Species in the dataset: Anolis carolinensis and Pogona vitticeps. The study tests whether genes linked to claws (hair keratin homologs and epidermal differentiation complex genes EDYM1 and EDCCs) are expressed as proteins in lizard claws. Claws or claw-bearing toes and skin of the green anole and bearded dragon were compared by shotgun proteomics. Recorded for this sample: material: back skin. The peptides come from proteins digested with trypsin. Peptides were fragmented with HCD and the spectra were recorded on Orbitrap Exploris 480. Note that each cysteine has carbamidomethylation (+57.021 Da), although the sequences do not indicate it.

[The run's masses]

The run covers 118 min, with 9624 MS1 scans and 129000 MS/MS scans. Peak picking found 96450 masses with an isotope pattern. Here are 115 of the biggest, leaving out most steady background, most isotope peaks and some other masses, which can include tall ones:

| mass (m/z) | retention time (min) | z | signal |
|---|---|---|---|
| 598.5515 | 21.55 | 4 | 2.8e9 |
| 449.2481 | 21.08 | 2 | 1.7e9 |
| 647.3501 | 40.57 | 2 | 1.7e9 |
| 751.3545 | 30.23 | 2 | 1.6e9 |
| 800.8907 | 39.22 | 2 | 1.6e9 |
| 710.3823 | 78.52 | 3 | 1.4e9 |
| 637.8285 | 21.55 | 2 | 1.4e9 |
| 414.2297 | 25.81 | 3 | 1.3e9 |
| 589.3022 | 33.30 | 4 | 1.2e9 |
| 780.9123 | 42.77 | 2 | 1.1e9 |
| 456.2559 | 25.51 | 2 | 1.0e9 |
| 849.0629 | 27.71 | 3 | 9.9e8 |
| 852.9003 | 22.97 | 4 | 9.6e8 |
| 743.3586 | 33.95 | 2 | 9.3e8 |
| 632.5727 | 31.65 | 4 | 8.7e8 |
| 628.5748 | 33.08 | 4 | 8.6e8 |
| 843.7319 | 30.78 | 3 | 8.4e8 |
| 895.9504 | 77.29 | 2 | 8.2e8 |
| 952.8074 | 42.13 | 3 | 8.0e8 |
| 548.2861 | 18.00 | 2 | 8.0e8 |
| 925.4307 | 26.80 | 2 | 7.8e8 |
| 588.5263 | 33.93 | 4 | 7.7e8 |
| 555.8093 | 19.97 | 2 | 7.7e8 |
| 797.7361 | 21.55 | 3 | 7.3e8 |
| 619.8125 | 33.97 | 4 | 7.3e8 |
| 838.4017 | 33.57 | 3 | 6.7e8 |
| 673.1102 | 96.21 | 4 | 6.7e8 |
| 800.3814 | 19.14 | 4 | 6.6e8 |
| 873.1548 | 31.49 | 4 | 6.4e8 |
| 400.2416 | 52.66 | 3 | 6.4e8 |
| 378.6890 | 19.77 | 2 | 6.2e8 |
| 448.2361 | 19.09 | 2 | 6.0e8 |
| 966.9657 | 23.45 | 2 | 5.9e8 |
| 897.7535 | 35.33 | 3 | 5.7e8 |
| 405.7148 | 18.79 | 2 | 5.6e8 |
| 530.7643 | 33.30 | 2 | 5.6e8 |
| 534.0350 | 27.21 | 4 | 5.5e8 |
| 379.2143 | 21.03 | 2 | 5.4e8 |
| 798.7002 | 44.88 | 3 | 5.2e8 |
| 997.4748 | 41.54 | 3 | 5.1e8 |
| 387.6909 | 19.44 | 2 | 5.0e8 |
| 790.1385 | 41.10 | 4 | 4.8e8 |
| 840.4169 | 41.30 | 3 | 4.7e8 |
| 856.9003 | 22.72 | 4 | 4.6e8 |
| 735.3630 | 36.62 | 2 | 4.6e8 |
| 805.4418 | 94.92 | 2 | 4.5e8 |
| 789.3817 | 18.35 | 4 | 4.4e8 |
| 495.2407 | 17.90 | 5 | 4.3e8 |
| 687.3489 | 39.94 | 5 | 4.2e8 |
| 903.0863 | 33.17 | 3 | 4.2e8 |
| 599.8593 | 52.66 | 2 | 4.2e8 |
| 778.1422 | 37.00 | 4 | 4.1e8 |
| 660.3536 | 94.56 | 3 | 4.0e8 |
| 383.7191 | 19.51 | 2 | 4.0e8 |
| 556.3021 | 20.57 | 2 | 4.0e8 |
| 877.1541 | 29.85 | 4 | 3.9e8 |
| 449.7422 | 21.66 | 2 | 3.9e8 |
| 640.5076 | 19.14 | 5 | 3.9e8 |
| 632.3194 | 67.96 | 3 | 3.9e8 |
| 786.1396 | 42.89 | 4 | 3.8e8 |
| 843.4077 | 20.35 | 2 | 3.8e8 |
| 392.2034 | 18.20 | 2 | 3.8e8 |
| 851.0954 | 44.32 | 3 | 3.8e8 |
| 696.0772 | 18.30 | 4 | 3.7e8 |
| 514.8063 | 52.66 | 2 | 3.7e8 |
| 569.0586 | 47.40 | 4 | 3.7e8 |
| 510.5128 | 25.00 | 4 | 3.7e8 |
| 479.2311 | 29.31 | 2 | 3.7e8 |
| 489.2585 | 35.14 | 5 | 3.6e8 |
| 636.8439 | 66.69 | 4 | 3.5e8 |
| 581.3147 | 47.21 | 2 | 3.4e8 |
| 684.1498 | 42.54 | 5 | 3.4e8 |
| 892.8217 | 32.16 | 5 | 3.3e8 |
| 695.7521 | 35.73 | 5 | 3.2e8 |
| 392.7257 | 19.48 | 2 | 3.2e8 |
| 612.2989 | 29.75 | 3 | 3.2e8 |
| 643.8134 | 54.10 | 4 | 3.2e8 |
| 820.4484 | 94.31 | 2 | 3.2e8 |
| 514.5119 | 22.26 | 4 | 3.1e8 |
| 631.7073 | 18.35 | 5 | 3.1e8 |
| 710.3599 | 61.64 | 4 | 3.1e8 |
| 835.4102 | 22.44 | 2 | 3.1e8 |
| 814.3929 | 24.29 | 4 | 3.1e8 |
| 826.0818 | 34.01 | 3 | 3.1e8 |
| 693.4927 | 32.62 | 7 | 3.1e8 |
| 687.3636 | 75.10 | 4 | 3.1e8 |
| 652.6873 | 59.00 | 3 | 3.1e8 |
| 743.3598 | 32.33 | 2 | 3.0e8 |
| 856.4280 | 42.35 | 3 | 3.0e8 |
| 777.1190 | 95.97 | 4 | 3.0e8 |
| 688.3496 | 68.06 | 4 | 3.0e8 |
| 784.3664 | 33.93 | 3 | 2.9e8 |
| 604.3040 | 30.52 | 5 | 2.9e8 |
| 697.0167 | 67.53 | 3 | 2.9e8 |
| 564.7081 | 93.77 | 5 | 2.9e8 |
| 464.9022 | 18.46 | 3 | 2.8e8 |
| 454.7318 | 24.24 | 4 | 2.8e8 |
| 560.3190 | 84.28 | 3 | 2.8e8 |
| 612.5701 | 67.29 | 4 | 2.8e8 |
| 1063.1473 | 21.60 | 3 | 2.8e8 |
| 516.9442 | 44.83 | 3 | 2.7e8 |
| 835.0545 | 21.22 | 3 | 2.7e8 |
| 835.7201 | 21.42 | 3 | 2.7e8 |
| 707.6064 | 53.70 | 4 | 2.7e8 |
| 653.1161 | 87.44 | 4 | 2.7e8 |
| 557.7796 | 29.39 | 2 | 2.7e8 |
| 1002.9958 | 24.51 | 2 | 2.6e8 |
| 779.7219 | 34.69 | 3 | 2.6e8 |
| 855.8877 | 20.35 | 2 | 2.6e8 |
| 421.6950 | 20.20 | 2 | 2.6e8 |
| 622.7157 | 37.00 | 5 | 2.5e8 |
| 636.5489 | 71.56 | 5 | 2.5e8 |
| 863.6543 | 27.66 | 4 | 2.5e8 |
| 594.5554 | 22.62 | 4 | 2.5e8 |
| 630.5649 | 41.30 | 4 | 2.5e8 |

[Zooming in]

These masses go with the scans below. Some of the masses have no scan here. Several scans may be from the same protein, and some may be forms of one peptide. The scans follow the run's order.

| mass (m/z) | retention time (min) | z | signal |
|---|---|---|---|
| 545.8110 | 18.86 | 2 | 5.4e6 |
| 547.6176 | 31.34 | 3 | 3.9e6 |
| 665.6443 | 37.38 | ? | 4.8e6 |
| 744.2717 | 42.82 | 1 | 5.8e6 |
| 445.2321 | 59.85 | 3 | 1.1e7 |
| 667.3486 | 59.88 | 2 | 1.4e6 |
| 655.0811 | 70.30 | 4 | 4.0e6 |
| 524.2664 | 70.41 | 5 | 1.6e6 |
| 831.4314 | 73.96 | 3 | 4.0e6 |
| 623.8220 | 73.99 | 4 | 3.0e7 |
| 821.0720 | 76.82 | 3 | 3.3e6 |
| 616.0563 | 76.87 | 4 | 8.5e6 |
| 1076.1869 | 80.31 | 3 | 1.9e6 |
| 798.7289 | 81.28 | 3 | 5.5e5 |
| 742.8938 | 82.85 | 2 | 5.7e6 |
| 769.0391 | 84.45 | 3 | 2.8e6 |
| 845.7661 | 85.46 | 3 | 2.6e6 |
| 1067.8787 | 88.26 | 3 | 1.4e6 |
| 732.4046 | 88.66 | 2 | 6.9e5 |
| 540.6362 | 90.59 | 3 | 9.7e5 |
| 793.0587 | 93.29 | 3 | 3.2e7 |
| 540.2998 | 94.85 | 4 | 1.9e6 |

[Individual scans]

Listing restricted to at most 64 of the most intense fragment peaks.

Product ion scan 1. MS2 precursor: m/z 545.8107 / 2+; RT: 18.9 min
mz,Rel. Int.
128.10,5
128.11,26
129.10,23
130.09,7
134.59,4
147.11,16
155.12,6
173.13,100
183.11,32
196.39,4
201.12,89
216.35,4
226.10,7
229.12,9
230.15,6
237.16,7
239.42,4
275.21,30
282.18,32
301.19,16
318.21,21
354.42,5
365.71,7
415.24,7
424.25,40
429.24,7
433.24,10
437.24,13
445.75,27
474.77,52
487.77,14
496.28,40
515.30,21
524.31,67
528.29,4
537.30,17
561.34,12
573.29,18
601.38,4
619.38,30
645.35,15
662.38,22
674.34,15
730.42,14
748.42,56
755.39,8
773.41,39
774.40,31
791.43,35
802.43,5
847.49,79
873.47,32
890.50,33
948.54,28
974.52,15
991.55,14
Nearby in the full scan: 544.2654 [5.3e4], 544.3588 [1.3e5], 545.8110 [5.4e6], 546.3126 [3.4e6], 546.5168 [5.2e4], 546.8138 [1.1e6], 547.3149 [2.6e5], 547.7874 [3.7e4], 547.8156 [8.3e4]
Peak labels:
147.11 y1
318.21 y2
433.24 y3
561.34 y4
662.38 y5
791.43 y6
890.50 y7
445.75 y7++
991.55 y8
496.28 y8++
201.12 b2
429.24 b4
773.41 b7
129.10 y1-H2O
130.09 y1-NH3
301.19 y2-NH3
645.35 y5-NH3
774.40 y6-NH3
873.47 y7-NH3
437.24 y7-NH3++
974.52 y8-NH3
487.77 y8-NH3++
183.11 b2-H2O
282.18 b3-H2O
755.39 b7-H2O
173.13 a2
537.30 parent-NH3++
229.12 internal VE
230.15 internal TK
Candidate: VTVETKDK(carb)K
Posterior probability: 85%
Not ruled out: none of these (confidence 15%)
Source protein: LOW QUALITY PROTEIN: myosin-7B (MYH7B, A0ABM5G4M9)

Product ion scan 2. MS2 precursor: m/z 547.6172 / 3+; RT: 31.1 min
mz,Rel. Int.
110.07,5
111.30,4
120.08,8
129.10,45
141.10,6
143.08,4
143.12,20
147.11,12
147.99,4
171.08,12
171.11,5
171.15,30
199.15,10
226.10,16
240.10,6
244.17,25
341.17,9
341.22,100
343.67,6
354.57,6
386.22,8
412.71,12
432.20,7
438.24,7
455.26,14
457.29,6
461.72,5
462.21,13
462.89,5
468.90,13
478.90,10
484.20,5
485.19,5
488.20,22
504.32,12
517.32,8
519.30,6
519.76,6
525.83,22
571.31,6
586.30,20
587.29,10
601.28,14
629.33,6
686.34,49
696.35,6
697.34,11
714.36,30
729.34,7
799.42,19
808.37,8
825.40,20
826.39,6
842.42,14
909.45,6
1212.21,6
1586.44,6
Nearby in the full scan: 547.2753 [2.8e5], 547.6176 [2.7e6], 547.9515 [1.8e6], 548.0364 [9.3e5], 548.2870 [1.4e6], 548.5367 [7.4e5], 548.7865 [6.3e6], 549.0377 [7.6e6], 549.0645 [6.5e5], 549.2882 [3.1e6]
Peak labels:
147.11 y1
244.17 y2
341.22 y3
171.11 y3++
455.26 y4
586.30 y5
714.36 y6
842.42 y7
199.15 b2
571.31 b5
686.34 b6
343.67 b6++
799.42 b7
129.10 y1-H2O
438.24 y4-NH3
697.34 y6-NH3
825.40 y7-NH3
519.76 b9-NH3++
171.15 a2
488.20 internal KEDD
Candidate: VVKEDDIQQMNPPK
Posterior probability: 99%
Not ruled out: none in contention
Source protein: LOW QUALITY PROTEIN: myosin-7B (MYH7B, A0ABM5G4M9)

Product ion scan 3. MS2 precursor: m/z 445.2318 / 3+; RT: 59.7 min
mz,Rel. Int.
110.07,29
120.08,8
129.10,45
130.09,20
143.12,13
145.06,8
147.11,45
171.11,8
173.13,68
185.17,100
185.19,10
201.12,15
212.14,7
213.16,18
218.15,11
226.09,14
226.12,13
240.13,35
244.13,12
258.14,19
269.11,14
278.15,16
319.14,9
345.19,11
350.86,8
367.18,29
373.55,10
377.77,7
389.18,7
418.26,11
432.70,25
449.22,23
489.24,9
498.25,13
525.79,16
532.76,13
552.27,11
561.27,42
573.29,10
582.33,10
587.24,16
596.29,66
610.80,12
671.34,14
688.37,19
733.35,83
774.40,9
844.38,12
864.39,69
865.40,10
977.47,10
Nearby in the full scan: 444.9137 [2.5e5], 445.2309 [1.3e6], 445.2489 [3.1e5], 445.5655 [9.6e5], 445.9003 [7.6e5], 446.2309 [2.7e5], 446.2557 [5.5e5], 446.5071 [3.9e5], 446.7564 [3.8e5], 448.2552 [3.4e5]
Peak labels:
147.11 y1
278.15 y2
449.22 y4
596.29 y5
733.35 y6
367.18 y6++
864.39 y7
432.70 y7++
977.47 y8
489.24 y8++
532.76 y9++
561.27 y10++
610.80 y11++
213.16 b2
129.10 y1-H2O
130.09 y1-NH3
185.17 a2
145.06 internal GS
173.13 internal SI-CO
201.12 internal SI
240.13 internal GSI-H2O
244.13 internal VGS
258.14 internal GSI
269.11 internal MH
319.14 internal FGN
389.18 internal GSIM
110.07 H immonium
120.08 F immonium
Candidate: IVGSIMHFGNMK
Posterior probability: 99%
Not ruled out: none in contention
Source protein: LOW QUALITY PROTEIN: myosin-7B (MYH7B, A0ABM5G4M9)

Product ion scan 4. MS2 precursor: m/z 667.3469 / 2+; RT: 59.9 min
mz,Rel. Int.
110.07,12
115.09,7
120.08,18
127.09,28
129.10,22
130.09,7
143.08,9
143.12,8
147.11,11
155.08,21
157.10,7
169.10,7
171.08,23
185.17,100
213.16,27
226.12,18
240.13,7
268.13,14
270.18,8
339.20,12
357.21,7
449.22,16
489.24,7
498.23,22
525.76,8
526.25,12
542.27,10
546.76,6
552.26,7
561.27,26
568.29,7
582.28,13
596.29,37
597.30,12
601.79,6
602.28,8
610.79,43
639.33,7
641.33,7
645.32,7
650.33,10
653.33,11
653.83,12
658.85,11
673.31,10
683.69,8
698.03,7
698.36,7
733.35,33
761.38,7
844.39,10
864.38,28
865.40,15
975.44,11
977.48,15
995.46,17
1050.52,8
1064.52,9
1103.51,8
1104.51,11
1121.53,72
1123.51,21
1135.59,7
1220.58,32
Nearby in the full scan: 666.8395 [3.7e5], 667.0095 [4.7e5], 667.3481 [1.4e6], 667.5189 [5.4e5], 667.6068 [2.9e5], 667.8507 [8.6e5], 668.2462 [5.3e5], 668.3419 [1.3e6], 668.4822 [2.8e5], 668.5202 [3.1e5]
The same neutral mass as scan 3, at another charge and at about the same time. The peaks in common include that scan's y4, y5, y6, y7, y8, y8++, y10++ and y11++.
Peak labels:
147.11 y1
449.22 y4
596.29 y5
733.35 y6
864.38 y7
977.48 y8
489.24 y8++
1064.52 y9
1121.53 y10
561.27 y10++
1220.58 y11
610.79 y11++
213.16 b2
270.18 b3
357.21 b4
129.10 y1-H2O
130.09 y1-NH3
1103.51 y10-H2O
1104.51 y10-NH3
552.26 y10-H2O++
601.79 y11-H2O++
602.28 y11-NH3++
339.20 b4-H2O
185.17 a2
157.10 internal VG
110.07 H immonium
120.08 F immonium
Candidate: IVGSIMHFGNMK
Posterior probability: 99%
Not ruled out: none in contention
Source protein: LOW QUALITY PROTEIN: myosin-7B (MYH7B, A0ABM5G4M9)

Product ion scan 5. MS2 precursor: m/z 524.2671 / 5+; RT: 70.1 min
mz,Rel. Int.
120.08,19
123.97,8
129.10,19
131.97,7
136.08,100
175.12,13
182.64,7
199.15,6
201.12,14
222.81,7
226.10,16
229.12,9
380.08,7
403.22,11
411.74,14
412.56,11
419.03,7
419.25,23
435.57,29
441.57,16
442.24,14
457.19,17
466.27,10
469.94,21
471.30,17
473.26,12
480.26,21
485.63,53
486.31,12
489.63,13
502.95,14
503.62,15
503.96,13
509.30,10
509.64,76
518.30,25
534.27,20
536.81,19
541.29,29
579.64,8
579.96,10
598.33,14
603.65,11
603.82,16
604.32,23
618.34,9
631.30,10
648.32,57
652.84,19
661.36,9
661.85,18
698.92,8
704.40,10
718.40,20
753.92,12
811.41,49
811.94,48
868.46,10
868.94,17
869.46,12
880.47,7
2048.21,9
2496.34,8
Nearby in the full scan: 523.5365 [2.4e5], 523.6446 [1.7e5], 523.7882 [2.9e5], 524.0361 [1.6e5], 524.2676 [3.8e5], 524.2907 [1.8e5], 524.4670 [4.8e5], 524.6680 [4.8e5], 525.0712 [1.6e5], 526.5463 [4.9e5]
Peak labels:
175.12 y1
419.25 y3
534.27 y4
648.32 y5
411.74 b7++
480.26 b8++
536.81 b9++
618.34 b10++
412.56 b10+++
661.85 b11++
441.57 b11+++
718.40 b12++
753.92 b13++
502.95 b13+++
811.41 b14++
541.29 b14+++
868.46 b15++
631.30 y5-NH3
403.22 b7-NH3++
652.84 b11-H2O++
201.12 internal SI
229.12 internal EV
136.08 Y immonium
Candidate: RRSEVPPHIYSIADNAYNDMLR
Posterior probability: 99%
Not ruled out: none in contention
Source protein: LOW QUALITY PROTEIN: myosin-7B (MYH7B, A0ABM5G4M9)

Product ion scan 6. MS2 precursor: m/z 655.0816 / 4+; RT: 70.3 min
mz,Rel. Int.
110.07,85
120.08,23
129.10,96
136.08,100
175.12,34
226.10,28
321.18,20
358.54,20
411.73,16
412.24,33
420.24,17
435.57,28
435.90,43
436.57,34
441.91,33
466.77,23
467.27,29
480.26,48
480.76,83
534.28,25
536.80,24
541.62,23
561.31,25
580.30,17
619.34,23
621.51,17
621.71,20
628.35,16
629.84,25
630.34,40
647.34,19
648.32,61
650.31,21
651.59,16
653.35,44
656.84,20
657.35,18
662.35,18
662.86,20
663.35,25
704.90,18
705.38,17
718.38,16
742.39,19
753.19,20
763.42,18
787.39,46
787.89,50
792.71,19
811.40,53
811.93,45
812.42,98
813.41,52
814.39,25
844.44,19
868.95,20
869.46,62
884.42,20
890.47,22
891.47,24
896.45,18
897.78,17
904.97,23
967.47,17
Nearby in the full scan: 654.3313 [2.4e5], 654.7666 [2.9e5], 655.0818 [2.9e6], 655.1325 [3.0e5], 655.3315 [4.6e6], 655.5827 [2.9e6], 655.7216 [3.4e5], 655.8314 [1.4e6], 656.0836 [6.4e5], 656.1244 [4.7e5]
The same neutral mass as scan 5, in a different charge state and at about the same time. Recurring here: that scan's b7++, b8++, b9++, y1, y4 and y5.
Peak labels:
175.12 y1
534.28 y4
648.32 y5
628.35 b5
411.73 b7++
480.26 b8++
536.80 b9++
653.35 b11-NH3++
110.07 H immonium
136.08 Y immonium
Candidate: RRSEVPPHIYSIADNAYNDMLR
Posterior probability: 90%
Not ruled out: none in contention
Source protein: LOW QUALITY PROTEIN: myosin-7B (MYH7B, A0ABM5G4M9)

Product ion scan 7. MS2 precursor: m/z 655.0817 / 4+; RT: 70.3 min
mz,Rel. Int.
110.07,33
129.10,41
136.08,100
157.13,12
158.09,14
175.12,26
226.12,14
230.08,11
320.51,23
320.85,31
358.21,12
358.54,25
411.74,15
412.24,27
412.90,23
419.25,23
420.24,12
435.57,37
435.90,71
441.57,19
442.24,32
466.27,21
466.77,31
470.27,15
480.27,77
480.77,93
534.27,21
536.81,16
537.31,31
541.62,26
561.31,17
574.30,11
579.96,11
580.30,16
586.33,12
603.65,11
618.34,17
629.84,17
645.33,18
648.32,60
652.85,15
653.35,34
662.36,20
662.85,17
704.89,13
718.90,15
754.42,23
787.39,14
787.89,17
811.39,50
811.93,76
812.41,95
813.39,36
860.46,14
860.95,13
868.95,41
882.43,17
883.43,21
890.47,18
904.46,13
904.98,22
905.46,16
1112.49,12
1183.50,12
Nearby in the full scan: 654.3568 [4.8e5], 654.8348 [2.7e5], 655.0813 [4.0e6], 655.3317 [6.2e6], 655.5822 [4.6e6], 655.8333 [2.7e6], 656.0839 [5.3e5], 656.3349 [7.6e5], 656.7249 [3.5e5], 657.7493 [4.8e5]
Same precursor as scan 6 and at about the same time. Recurring here: that scan's b7++, b8++, b9++, y1, y4 and y5.
Peak labels:
175.12 y1
419.25 y3
534.27 y4
648.32 y5
811.39 y6
882.43 y7
411.74 b7++
480.27 b8++
320.51 b8+++
536.81 b9++
358.21 b9+++
618.34 b10++
441.57 b11+++
158.09 y1-NH3
652.85 b11-H2O++
110.07 H immonium
136.08 Y immonium
480.77 b8++ M+1
Candidate: RRSEVPPHIYSIADNAYNDMLR
Posterior probability: 99%
Not ruled out: none in contention
Source protein: LOW QUALITY PROTEIN: myosin-7B (MYH7B, A0ABM5G4M9)

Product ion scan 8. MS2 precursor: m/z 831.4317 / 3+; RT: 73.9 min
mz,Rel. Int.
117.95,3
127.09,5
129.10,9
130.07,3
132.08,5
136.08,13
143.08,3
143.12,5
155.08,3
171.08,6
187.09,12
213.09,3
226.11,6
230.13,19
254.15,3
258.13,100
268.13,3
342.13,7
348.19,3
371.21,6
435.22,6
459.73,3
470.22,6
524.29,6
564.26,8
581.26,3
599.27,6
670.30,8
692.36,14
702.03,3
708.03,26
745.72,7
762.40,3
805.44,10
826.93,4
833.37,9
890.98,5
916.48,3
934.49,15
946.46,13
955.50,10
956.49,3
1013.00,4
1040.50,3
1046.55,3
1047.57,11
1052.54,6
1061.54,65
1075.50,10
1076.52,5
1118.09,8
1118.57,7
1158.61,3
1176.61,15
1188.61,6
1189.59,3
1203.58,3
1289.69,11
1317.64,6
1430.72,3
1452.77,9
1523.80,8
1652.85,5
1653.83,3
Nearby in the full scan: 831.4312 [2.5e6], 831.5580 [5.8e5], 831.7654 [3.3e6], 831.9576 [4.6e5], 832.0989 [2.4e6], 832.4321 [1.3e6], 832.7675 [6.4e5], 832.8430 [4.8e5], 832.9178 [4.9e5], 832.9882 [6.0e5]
Peak labels:
348.19 y4
435.22 y5
564.26 y6
692.36 y7
805.44 y8
934.49 y9
1047.57 y10
524.29 y10++
1176.61 y11
1289.69 y12
1452.77 y13
1523.80 y14
762.40 y14++
1652.85 y15
826.93 y15++
890.98 y16++
955.50 y17++
1013.00 y18++
1061.54 y19++
708.03 y19+++
1118.09 y20++
745.72 y20+++
258.13 b2
371.21 b3
1040.50 b9
1203.58 b10
129.10 y1-H2O
916.48 y9-H2O
1158.61 y11-H2O
1052.54 y19-H2O++
956.49 b16-NH3++
230.13 a2
213.09 internal PD
342.13 internal PDE
470.22 internal PDEK
599.27 internal PDEKE
670.30 internal PDEKEA
136.08 Y immonium
Candidate: AWIPDEKEAYIEIEIKESSGGK
Posterior probability: 99%
Not ruled out: none in contention
Source protein: LOW QUALITY PROTEIN: myosin-7B (MYH7B, A0ABM5G4M9)

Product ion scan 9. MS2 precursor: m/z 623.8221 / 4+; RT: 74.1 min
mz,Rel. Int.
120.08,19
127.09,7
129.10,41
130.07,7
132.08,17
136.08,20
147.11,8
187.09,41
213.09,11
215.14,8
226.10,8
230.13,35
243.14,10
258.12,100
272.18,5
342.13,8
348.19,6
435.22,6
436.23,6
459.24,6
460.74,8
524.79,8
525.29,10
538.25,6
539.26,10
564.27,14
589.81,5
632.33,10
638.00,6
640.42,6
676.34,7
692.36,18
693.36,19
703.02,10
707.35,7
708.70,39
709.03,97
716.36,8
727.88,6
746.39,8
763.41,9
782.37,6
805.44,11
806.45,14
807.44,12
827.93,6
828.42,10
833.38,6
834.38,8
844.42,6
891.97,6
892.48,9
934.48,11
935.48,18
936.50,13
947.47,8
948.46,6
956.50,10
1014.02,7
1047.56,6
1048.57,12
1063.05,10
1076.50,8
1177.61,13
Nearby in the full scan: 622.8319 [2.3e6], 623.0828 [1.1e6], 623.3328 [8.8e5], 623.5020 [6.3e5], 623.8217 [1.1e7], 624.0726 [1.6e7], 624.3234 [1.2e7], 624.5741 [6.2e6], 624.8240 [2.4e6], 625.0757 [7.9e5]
The same neutral mass as scan 8, at another charge and at about the same time. Shared peaks include scan 8's b2, y4, y5, y6, y7, y8, y9 and y10.
Peak labels:
147.11 y1
348.19 y4
435.22 y5
564.27 y6
692.36 y7
805.44 y8
934.48 y9
1047.56 y10
258.12 b2
844.42 b14++
129.10 y1-H2O
459.24 y9-NH3++
956.50 b16-NH3++
230.13 a2
342.13 internal PDE
136.08 Y immonium
Candidate: AWIPDEKEAYIEIEIKESSGGK
Posterior probability: 90%
Not ruled out: none in contention
Source protein: LOW QUALITY PROTEIN: myosin-7B (MYH7B, A0ABM5G4M9)

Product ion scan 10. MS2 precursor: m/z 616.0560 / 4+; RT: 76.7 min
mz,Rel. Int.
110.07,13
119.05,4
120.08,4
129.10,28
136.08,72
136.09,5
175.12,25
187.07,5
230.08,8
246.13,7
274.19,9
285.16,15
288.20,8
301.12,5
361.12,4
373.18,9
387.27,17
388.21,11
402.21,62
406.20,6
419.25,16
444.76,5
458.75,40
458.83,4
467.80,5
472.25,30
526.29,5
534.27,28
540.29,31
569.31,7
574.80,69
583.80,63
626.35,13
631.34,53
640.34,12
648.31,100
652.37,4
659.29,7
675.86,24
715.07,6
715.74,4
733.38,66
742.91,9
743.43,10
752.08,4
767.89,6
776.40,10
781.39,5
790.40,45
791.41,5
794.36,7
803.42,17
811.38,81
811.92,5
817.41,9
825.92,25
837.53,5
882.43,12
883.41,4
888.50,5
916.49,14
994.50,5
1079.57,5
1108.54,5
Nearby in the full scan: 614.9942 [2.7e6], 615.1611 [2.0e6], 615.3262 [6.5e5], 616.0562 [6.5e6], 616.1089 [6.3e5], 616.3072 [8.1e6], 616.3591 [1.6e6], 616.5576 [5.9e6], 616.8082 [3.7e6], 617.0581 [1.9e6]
Compared with scan 6, this peptide measures about 156.10 Da lighter. Recurring here: that scan's y1, y4 and y5. Moved by the same mass, divided by the ion's charge: that scan's b5 to 472.25 (b4 here), b8++ to 402.21 (b7++ here), b9++ to 458.75 (b8++ here).
Peak labels:
175.12 y1
288.20 y2
419.25 y3
534.27 y4
648.31 y5
811.38 y6
406.20 y6++
373.18 b3
472.25 b4
569.31 b5
285.16 b5++
803.42 b7
402.21 b7++
916.49 b8
458.75 b8++
1079.57 b9
540.29 b9++
583.80 b10++
675.86 b12++
733.38 b13++
790.40 b14++
825.92 b15++
574.80 b10-H2O++
631.34 b11-H2O++
781.39 b14-H2O++
817.41 b15-NH3++
888.50 a8
187.07 internal AD
230.08 internal DN
301.12 internal ADN
361.12 internal NDM
110.07 H immonium
136.08 Y immonium
Candidate: RSEVPPHIYSIADNAYNDMLR
Posterior probability: 99%
Not ruled out: none in contention
Source protein: LOW QUALITY PROTEIN: myosin-7B (MYH7B, A0ABM5G4M9)

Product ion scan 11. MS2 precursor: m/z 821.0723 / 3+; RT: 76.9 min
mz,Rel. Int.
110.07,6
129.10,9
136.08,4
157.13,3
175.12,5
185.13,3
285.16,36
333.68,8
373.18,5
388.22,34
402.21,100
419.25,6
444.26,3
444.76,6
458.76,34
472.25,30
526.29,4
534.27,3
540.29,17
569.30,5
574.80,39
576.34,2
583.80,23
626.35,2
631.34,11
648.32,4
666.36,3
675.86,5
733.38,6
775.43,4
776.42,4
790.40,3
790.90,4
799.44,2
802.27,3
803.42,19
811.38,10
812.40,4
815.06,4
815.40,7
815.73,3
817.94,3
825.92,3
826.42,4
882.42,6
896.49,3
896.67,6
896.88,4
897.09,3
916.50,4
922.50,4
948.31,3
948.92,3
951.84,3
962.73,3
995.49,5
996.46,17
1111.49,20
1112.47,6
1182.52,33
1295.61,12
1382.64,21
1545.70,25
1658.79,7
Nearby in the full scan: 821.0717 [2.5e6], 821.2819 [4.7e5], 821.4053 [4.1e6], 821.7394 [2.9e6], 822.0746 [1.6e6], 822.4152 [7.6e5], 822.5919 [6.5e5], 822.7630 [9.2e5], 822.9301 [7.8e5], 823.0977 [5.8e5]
The same neutral mass as scan 10, in a different charge state and at about the same time. Shared peaks include scan 10's b13++, b14++, b15++, y1, y3, y4, y5 and y6.
Peak labels:
175.12 y1
419.25 y3
534.27 y4
648.32 y5
811.38 y6
882.42 y7
996.46 y8
1111.49 y9
1182.52 y10
1295.61 y11
1382.64 y12
1545.70 y13
1658.79 y14
995.49 y17++
373.18 b3
472.25 b4
569.30 b5
285.16 b5++
666.36 b6
333.68 b6++
803.42 b7
402.21 b7++
916.50 b8
458.76 b8++
540.29 b9++
583.80 b10++
675.86 b12++
733.38 b13++
790.40 b14++
825.92 b15++
574.80 b10-H2O++
631.34 b11-H2O++
444.26 a4
775.43 a7
815.06 parent-H2O+++
815.40 parent-NH3+++
157.13 internal IA-CO
185.13 internal IA
110.07 H immonium
136.08 Y immonium
790.90 b14++ M+1
826.42 b15++ M+1
Candidate: RSEVPPHIYSIADNAYNDMLR
Posterior probability: 99%
Not ruled out: none in contention
Source protein: LOW QUALITY PROTEIN: myosin-7B (MYH7B, A0ABM5G4M9)

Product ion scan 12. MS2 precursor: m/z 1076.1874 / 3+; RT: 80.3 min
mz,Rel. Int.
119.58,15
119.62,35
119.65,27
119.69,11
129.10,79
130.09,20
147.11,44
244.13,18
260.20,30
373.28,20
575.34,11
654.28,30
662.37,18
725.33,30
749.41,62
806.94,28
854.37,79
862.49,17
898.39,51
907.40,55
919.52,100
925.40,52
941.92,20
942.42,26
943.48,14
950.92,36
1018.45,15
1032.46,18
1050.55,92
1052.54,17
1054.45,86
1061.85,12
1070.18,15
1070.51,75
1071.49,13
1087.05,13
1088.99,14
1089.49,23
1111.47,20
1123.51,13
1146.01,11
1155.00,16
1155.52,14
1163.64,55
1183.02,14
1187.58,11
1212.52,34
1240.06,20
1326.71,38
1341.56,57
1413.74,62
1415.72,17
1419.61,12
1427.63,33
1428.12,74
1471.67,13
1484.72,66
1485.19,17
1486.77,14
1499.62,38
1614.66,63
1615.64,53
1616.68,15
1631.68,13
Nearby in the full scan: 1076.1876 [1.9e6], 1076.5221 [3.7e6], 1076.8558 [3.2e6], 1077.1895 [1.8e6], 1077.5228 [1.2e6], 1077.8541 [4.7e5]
Peak labels:
147.11 y1
260.20 y2
373.28 y3
575.34 y5
662.37 y6
749.41 y7
862.49 y8
919.52 y9
1050.55 y10
1163.64 y11
1326.71 y12
1413.74 y13
806.94 y15++
943.48 y18++
1087.05 y21++
654.28 b5
725.33 b6
854.37 b7
925.40 b8
1054.45 b9
1111.47 b10
1212.52 b11
1341.56 b12
1499.62 b14
1614.66 b15
907.40 b17++
950.92 b18++
1032.46 b19++
1088.99 b20++
1183.02 b22++
1427.63 b27++
129.10 y1-H2O
130.09 y1-NH3
1471.67 y28-NH3++
898.39 b17-H2O++
941.92 b18-H2O++
1146.01 b21-NH3++
1070.18 parent-H2O+++
1070.51 parent-NH3+++
244.13 internal DK
942.42 b18-H2O++ M+1
1089.49 b20++ M+1
1428.12 b27++ M+1
Candidate: (pyro)-QREEQAEAEGTESADKASYLMGISSSDLIK
Posterior probability: 90%
Not ruled out: none in contention
Source protein: LOW QUALITY PROTEIN: myosin-7B (MYH7B, A0ABM5G4M9)

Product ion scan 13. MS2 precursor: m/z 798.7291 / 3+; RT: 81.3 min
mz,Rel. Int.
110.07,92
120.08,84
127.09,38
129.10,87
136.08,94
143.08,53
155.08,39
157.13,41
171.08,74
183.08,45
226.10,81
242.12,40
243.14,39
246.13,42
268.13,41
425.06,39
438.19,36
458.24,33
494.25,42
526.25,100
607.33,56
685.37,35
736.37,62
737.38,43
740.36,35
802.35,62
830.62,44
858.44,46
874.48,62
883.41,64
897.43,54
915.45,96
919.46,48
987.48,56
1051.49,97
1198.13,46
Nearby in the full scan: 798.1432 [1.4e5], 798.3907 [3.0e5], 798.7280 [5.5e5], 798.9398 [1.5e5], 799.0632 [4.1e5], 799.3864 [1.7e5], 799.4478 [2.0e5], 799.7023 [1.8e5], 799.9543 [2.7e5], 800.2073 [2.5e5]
Peak labels:
607.33 y6
736.37 y7
883.41 y8
1051.49 y10
526.25 y10++
802.35 b8
915.45 b9
129.10 y1-H2O
494.25 y10-CH4SO++
897.43 b9-H2O
120.08 F immonium
Candidate: TGGTLEDQIIEANPAM(ox)EAFGNAK via the M+1 peak
Posterior probability: 60%
Not ruled out: TGGTLEDQIIEANP(ox)AMEAFGNAK via the M+1 peak (confidence 20%); TGGTLEDQIIEAN(deam)PAM(ox)EAFGNAK (confidence 5%); none of these (confidence 15%)
Source protein: LOW QUALITY PROTEIN: myosin-7B (MYH7B, A0ABM5G4M9)

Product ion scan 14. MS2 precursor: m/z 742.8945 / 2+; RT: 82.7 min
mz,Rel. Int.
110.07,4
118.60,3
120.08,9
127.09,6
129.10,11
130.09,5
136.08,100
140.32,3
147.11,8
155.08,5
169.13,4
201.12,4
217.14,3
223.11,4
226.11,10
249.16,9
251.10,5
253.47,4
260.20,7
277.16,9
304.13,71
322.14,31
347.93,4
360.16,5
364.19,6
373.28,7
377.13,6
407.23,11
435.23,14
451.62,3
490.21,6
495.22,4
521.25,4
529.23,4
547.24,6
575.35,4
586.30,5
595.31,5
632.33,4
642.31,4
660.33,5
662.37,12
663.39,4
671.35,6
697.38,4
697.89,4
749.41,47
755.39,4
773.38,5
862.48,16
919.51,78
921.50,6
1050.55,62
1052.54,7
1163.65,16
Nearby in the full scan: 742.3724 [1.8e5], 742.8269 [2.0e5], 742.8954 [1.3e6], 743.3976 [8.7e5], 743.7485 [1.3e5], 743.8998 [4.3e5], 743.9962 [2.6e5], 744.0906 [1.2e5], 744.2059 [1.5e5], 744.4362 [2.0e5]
Compared with scan 12, the neutral mass is about 1741.77 Da lighter. Recurring here: scan 12's y3, y5, y6, y7, y8, y9, y10 and y11.
Peak labels:
147.11 y1
260.20 y2
373.28 y3
575.35 y5
662.37 y6
749.41 y7
862.48 y8
919.51 y9
1050.55 y10
1163.65 y11
322.14 b3
435.23 b4
129.10 y1-H2O
130.09 y1-NH3
304.13 b3-H2O
407.23 a4
201.12 internal IS
223.11 internal SY-CO
249.16 internal YL-CO
251.10 internal SY
277.16 internal YL
364.19 internal SYL
377.13 internal SSSD
136.08 Y immonium
Candidate: ASYLMGISSSDLIK
Posterior probability: 99%
Not ruled out: none in contention
Source protein: LOW QUALITY PROTEIN: myosin-7B (MYH7B, A0ABM5G4M9)

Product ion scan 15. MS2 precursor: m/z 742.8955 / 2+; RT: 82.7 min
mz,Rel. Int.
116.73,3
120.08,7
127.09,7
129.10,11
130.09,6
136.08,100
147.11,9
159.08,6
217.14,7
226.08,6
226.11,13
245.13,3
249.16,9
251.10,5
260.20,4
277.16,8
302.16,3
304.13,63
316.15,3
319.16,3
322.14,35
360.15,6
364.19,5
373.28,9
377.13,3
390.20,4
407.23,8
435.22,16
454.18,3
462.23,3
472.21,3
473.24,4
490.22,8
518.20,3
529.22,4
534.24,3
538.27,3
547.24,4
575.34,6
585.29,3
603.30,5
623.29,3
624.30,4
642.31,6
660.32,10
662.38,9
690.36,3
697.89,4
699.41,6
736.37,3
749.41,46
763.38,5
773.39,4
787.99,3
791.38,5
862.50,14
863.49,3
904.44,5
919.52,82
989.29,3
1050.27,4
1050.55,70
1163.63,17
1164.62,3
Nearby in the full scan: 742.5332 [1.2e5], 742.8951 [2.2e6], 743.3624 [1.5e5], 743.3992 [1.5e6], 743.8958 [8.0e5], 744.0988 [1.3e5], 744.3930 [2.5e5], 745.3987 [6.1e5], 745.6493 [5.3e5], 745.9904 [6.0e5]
The same precursor as scan 14 and at about the same time. Shared peaks include that scan's y3, y5, y6, y7, y8, y9, y10 and y11.
Peak labels:
147.11 y1
260.20 y2
373.28 y3
575.34 y5
662.38 y6
749.41 y7
862.50 y8
919.52 y9
1050.55 y10
1163.63 y11
159.08 b2
322.14 b3
435.22 b4
623.29 b6
736.37 b7
129.10 y1-H2O
130.09 y1-NH3
304.13 b3-H2O
407.23 a4
217.14 internal LM-CO
245.13 internal LM
249.16 internal YL-CO
251.10 internal SY
277.16 internal YL
302.16 internal LMG
316.15 internal SDL
364.19 internal SYL
377.13 internal SSSD
136.08 Y immonium
Candidate: ASYLMGISSSDLIK
Posterior probability: 90%
Not ruled out: none in contention
Source protein: LOW QUALITY PROTEIN: myosin-7B (MYH7B, A0ABM5G4M9)

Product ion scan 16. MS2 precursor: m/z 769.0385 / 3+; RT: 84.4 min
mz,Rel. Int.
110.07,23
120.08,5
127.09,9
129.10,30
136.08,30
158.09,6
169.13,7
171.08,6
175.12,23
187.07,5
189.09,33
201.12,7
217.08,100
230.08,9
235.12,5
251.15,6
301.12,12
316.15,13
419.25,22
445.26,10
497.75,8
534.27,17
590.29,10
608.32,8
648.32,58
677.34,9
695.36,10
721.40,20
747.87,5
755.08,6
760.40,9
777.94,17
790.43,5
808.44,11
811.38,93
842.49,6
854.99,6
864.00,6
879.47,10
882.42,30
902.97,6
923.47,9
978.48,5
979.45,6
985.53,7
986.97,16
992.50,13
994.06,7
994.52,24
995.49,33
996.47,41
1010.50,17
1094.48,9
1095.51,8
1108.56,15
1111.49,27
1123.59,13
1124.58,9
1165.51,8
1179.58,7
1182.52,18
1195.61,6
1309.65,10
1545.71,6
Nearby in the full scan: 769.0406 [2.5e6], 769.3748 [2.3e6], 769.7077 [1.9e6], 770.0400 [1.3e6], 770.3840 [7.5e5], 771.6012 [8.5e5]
Relative to scan 10, this peptide measures about 156.10 Da lighter. Shared peaks include scan 10's y1, y3, y4, y5 and y6. Shifted by that mass, divided by the ion's charge: scan 10's b3 to 217.08 (b2 here), b4 to 316.15 (b3 here), b8 to 760.40 (b7 here), b9 to 923.47 (b8 here), b15++ to 747.87 (b14++ here).
Peak labels:
175.12 y1
419.25 y3
534.27 y4
648.32 y5
811.38 y6
882.42 y7
1111.49 y9
1182.52 y10
1545.71 y13
217.08 b2
316.15 b3
760.40 b7
923.47 b8
1010.50 b9
1309.65 b12
747.87 b14++
158.09 y1-NH3
1165.51 y10-NH3
986.97 y17-NH3++
189.09 a2
187.07 internal AD
201.12 internal SI
230.08 internal DN
235.12 internal PH
251.15 internal HI
301.12 internal ADN
445.26 internal PPHI
608.32 internal PPHIY
110.07 H immonium
136.08 Y immonium
Candidate: SEVPPHIYSIADNAYNDMLR
Posterior probability: 99%
Not ruled out: none in contention
Source protein: LOW QUALITY PROTEIN: myosin-7B (MYH7B, A0ABM5G4M9)

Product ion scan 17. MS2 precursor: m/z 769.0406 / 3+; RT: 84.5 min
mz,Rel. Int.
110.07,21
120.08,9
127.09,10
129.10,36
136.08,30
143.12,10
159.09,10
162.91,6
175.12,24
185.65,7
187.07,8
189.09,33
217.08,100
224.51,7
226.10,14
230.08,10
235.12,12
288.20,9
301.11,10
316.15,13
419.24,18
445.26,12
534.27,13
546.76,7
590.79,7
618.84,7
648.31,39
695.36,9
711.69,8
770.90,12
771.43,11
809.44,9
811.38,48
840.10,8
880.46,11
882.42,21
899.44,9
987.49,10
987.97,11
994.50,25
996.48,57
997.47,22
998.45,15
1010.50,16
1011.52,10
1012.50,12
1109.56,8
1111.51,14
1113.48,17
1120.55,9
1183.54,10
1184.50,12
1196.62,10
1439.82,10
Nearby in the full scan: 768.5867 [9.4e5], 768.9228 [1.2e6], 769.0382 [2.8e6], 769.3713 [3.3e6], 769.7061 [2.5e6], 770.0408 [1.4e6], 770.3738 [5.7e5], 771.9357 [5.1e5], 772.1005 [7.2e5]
The same precursor as scan 16 and at about the same time. The peaks in common include scan 16's b3, b9, y1, y3, y4, y5, y6 and y7.
Peak labels:
175.12 y1
288.20 y2
419.24 y3
534.27 y4
648.31 y5
811.38 y6
882.42 y7
217.08 b2
316.15 b3
1010.50 b9
189.09 a2
187.07 internal AD
230.08 internal DN
235.12 internal PH
301.11 internal ADN
445.26 internal PPHI
695.36 internal PPHIYS
110.07 H immonium
136.08 Y immonium
Candidate: SEVPPHIYSIADNAYNDMLR
Posterior probability: 99%
Not ruled out: none in contention
Source protein: LOW QUALITY PROTEIN: myosin-7B (MYH7B, A0ABM5G4M9)

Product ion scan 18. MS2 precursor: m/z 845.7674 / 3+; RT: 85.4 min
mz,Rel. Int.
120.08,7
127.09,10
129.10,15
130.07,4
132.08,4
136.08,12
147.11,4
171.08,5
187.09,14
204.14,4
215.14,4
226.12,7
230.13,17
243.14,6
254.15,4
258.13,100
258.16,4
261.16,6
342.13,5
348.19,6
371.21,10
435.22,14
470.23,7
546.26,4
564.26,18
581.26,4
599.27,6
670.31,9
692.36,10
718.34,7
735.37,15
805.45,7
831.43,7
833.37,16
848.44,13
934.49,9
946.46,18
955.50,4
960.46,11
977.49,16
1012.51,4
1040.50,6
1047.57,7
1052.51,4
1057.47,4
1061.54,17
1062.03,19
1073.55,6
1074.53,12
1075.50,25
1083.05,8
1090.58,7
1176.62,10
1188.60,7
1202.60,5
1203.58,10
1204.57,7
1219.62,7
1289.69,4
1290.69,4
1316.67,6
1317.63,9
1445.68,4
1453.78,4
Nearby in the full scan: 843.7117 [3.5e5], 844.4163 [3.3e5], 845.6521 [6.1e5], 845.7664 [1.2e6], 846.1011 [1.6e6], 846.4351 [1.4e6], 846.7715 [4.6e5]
Relative to scan 8, this peptide measures about 43.01 Da heavier. The peaks in common include scan 8's b2, b3, b9, b10, y4, y5 and y6. Moved by the same mass: that scan's y7 to 735.37, y8 to 848.44, y9 to 977.49, y10 to 1090.58, y11 to 1219.62.
Peak labels:
147.11 y1
204.14 y2
261.16 y3
348.19 y4
435.22 y5
564.26 y6
735.37 y7
848.44 y8
977.49 y9
1090.58 y10
1219.62 y11
1083.05 y19++
258.13 b2
371.21 b3
1040.50 b9
1203.58 b10
1316.67 b11
1445.68 b12
129.10 y1-H2O
546.26 y6-H2O
718.34 y7-NH3
831.43 y8-NH3
960.46 y9-NH3
1073.55 y10-NH3
1202.60 y11-NH3
1074.53 y19-NH3++
230.13 a2
1012.51 a9
215.14 internal IE-CO
243.14 internal IE
342.13 internal PDE
470.23 internal PDEK
599.27 internal PDEKE
670.31 internal PDEKEA
136.08 Y immonium
Candidate: AWIPDEKEAYIEIEIK(carb)ESSGGK
Posterior probability: 90%
Not ruled out: none in contention
Source protein: LOW QUALITY PROTEIN: myosin-7B (MYH7B, A0ABM5G4M9)

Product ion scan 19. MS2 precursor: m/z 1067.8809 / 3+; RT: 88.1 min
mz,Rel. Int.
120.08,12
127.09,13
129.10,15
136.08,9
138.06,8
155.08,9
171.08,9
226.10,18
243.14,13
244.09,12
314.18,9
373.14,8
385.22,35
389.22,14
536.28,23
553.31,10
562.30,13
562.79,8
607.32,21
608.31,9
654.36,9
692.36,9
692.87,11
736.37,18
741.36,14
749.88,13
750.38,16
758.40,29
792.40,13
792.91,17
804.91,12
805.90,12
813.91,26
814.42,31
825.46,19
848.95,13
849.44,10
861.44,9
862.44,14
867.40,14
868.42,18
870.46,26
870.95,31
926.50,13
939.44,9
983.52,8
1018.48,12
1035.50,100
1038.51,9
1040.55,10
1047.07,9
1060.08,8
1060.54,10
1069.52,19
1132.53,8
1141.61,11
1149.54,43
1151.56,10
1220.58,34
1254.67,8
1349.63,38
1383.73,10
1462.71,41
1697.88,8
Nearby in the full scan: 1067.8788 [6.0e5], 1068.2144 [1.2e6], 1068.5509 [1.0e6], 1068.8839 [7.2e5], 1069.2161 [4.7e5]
Peak labels:
389.22 y4
536.28 y5
607.32 y6
736.37 y7
867.40 y8
1035.50 y10
1149.54 y11
1220.58 y12
1349.63 y13
1462.71 y14
314.18 b3
385.22 b4
553.31 b6
654.36 b7
825.46 b8
926.50 b9
983.52 b10
1040.55 b11
1141.61 b12
1254.67 b13
1383.73 b14
692.36 b14++
749.88 b15++
813.91 b16++
870.46 b17++
129.10 y1-H2O
1018.48 y10-NH3
1132.53 y11-NH3
562.30 b12-H2O++
562.79 b12-NH3++
741.36 b15-NH3++
804.91 b16-H2O++
861.44 b17-H2O++
243.14 internal LE
244.09 internal DQ
373.14 internal EDQ
120.08 F immonium
692.87 b14++ M+1
750.38 b15++ M+1
814.42 b16++ M+1
Candidate: KGQAPATK(carb)TGGTLEDQIIEANPAMEAFGNAK
Posterior probability: 90%
Not ruled out: none in contention
Source protein: LOW QUALITY PROTEIN: myosin-7B (MYH7B, A0ABM5G4M9)

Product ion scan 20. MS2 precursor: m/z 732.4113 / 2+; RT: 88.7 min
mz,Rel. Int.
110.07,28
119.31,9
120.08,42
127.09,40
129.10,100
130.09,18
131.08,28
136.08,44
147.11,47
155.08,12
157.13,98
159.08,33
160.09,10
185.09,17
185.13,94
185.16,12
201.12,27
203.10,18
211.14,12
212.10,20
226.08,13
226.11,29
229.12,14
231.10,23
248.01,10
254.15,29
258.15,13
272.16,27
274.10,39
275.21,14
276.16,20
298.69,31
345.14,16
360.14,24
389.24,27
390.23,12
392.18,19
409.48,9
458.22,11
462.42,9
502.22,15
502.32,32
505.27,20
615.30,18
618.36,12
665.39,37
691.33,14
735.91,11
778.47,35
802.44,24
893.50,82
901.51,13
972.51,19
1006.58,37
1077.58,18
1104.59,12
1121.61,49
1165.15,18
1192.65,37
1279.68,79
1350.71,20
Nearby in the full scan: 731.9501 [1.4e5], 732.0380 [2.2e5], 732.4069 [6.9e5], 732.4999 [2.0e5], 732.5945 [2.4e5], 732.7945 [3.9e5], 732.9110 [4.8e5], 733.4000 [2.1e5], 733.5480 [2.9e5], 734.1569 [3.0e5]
Peak labels:
147.11 y1
276.16 y2
389.24 y3
502.32 y4
665.39 y5
778.47 y6
893.50 y7
1006.58 y8
1121.61 y9
1192.65 y10
1279.68 y11
1350.71 y12
185.13 b2
272.16 b3
458.22 b5
129.10 y1-H2O
130.09 y1-NH3
258.15 y2-H2O
1104.59 y9-NH3
254.15 b3-H2O
157.13 a2
131.08 internal AS-CO
159.08 internal AS
201.12 internal DI-CO
229.12 internal DI
274.10 internal SAD
345.14 internal ASAD
392.18 internal DIY
505.27 internal IDIY
136.08 Y immonium
Candidate: LASADIDIYLLEK
Posterior probability: 99%
Not ruled out: none in contention
Source protein: LOW QUALITY PROTEIN: myosin-7B (MYH7B, A0ABM5G4M9)

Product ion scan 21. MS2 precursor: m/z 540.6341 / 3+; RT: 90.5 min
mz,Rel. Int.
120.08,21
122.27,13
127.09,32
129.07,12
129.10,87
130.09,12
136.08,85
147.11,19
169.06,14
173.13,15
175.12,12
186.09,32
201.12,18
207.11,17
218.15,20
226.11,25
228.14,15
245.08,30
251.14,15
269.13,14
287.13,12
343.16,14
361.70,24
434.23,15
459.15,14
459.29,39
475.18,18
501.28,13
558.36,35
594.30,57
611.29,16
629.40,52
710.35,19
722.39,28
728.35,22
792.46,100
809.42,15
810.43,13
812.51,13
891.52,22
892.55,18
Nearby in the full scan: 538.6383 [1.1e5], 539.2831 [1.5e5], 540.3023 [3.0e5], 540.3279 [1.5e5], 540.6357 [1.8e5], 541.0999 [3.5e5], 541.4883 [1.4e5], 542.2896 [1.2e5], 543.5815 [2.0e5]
Peak labels:
147.11 y1
218.15 y2
459.29 y5
558.36 y6
629.40 y7
792.46 y8
891.52 y9
186.09 b2
287.13 b3
728.35 b7
129.10 y1-H2O
130.09 y1-NH3
201.12 y2-NH3
169.06 b2-NH3
269.13 b3-H2O
611.29 b6-H2O
710.35 b7-H2O
809.42 b8-H2O
129.07 internal GA
228.14 internal QV
343.16 internal VDQ
136.08 Y immonium
Candidate: GQTVDQVVYAVGALAK via the M+1 peak
Posterior probability: 99%
Not ruled out: none in contention
Source protein: LOW QUALITY PROTEIN: myosin-7B (MYH7B, A0ABM5G4M9)

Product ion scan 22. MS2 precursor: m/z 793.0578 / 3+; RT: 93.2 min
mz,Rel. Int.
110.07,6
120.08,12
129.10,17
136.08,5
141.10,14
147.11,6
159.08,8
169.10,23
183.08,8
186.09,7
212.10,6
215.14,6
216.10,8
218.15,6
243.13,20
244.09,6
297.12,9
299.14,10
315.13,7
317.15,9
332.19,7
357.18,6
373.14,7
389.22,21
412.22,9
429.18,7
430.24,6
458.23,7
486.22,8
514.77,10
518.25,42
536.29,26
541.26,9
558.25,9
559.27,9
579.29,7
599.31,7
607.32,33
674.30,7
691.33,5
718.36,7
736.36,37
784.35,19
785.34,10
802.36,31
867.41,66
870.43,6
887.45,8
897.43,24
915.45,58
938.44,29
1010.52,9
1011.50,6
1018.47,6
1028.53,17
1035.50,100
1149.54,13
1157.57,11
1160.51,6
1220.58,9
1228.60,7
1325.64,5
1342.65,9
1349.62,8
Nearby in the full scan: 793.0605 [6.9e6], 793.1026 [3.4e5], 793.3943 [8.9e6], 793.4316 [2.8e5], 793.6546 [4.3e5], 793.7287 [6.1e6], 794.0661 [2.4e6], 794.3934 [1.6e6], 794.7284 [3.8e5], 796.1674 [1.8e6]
Relative to scan 19, the neutral mass is about 824.47 Da lighter. Shared peaks include that scan's y5, y6, y7, y8, y10, y11, y12 and y13. Moved by the same mass: scan 19's b12 to 317.15 (b4 here), b14 to 559.27 (b6 here).
Peak labels:
147.11 y1
218.15 y2
332.19 y3
389.22 y4
536.29 y5
607.32 y6
736.36 y7
867.41 y8
938.44 y9
1035.50 y10
518.25 y10++
1149.54 y11
1220.58 y12
1349.62 y13
159.08 b2
216.10 b3
317.15 b4
559.27 b6
674.30 b7
802.36 b8
915.45 b9
1028.53 b10
1157.57 b11
1228.60 b12
1342.65 b13
129.10 y1-H2O
718.36 y7-H2O
1018.47 y10-NH3
299.14 b4-H2O
412.22 b5-H2O
541.26 b6-H2O
784.35 b8-H2O
897.43 b9-H2O
1010.52 b10-H2O
1011.50 b10-NH3
1325.64 b13-NH3
887.45 a9
141.10 internal PA-CO
169.10 internal PA
186.09 internal AN
212.10 internal NP
215.14 internal TL
243.13 internal LE
244.09 internal DQ
297.12 internal EAN-H2O
315.13 internal EAN
357.18 internal DQI
373.14 internal EDQ
429.18 internal PAME
486.22 internal LEDQ
120.08 F immonium
Candidate: TGGTLEDQIIEANPAMEAFGNAK
Posterior probability: 99%
Not ruled out: none in contention
Source protein: LOW QUALITY PROTEIN: myosin-7B (MYH7B, A0ABM5G4M9)

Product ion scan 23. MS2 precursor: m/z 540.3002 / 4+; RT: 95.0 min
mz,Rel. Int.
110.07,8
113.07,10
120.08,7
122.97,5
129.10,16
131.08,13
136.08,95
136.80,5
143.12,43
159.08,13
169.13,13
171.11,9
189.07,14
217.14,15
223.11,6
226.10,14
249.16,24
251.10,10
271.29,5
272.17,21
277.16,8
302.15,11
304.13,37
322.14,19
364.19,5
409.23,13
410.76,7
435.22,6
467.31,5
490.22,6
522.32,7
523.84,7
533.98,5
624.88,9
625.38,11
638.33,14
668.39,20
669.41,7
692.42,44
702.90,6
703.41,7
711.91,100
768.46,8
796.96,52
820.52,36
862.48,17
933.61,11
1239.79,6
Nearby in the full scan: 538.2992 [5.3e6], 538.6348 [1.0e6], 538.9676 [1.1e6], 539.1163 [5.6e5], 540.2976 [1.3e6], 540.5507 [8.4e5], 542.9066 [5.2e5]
Against scan 15, this peptide measures about 673.40 Da heavier. Recurring here: scan 15's b2, b3 and b4. Shifted by that mass: scan 15's y1 to 820.52 (y7 here), y2 to 933.61 (y8 here).
Peak labels:
272.17 y2
409.23 y3
522.32 y4
692.42 y6
820.52 y7
410.76 y7++
933.61 y8
467.31 y8++
523.84 y9++
624.88 y11++
668.39 y12++
711.91 y13++
768.46 y14++
796.96 y15++
862.48 y16++
159.08 b2
322.14 b3
435.22 b4
702.90 y13-H2O++
304.13 b3-H2O
131.08 a2
143.12 internal GI-CO
171.11 internal GI
189.07 internal MG
223.11 internal SY-CO
249.16 internal YL-CO
251.10 internal SY
277.16 internal YL
302.15 internal LMG
364.19 internal SYL
110.07 H immonium
136.08 Y immonium
625.38 y11++ M+1
Candidate: ASYLMGISSSDLIKGLLHPR
Posterior probability: 99%
Not ruled out: none in contention
Source protein: LOW QUALITY PROTEIN: myosin-7B (MYH7B, A0ABM5G4M9)

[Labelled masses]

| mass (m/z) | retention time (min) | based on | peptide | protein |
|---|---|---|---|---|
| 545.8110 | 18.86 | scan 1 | VTVETKDK(carb)K | MYH7B |
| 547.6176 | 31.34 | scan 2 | VVKEDDIQQMNPPK | MYH7B |
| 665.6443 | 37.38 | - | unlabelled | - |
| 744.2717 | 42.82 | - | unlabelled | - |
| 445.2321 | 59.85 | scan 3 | IVGSIMHFGNMK | MYH7B |
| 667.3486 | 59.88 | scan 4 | IVGSIMHFGNMK | MYH7B |
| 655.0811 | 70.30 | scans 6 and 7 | RRSEVPPHIYSIADNAYNDMLR | MYH7B |
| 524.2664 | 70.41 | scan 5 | RRSEVPPHIYSIADNAYNDMLR | MYH7B |
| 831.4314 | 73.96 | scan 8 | AWIPDEKEAYIEIEIKESSGGK | MYH7B |
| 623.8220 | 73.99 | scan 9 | AWIPDEKEAYIEIEIKESSGGK | MYH7B |
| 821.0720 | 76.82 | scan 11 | RSEVPPHIYSIADNAYNDMLR | MYH7B |
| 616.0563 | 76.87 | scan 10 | RSEVPPHIYSIADNAYNDMLR | MYH7B |
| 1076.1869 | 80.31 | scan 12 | (pyro)-QREEQAEAEGTESADKASYLMGISSSDLIK | MYH7B |
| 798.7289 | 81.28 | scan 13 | TGGTLEDQIIEANPAM(ox)EAFGNAK via the M+1 peak (modification uncertain) | MYH7B |
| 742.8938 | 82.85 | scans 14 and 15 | ASYLMGISSSDLIK | MYH7B |
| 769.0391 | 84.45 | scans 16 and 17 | SEVPPHIYSIADNAYNDMLR | MYH7B |
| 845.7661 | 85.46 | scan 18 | AWIPDEKEAYIEIEIK(carb)ESSGGK | MYH7B |
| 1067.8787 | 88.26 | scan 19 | KGQAPATK(carb)TGGTLEDQIIEANPAMEAFGNAK | MYH7B |
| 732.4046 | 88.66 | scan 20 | LASADIDIYLLEK | MYH7B |
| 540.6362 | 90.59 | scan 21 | GQTVDQVVYAVGALAK via the M+1 peak | MYH7B |
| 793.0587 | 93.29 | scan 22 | TGGTLEDQIIEANPAMEAFGNAK | MYH7B |
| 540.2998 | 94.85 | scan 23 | ASYLMGISSSDLIKGLLHPR | MYH7B |

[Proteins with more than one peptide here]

- Scans 1, 2, 3, 4, 5, 6, 7, 8, 9, 10, 11, 12, 13, 14, 15, 16, 17, 18, 19, 20, 21, 22 and 23: 14 peptides of LOW QUALITY PROTEIN: myosin-7B (MYH7B, A0ABM5G4M9). These scans cover residues 94-124, 127-140, 203-224, 265-295, 319-331, 413-424, 429-464 and 475-490 of its 1947 residues.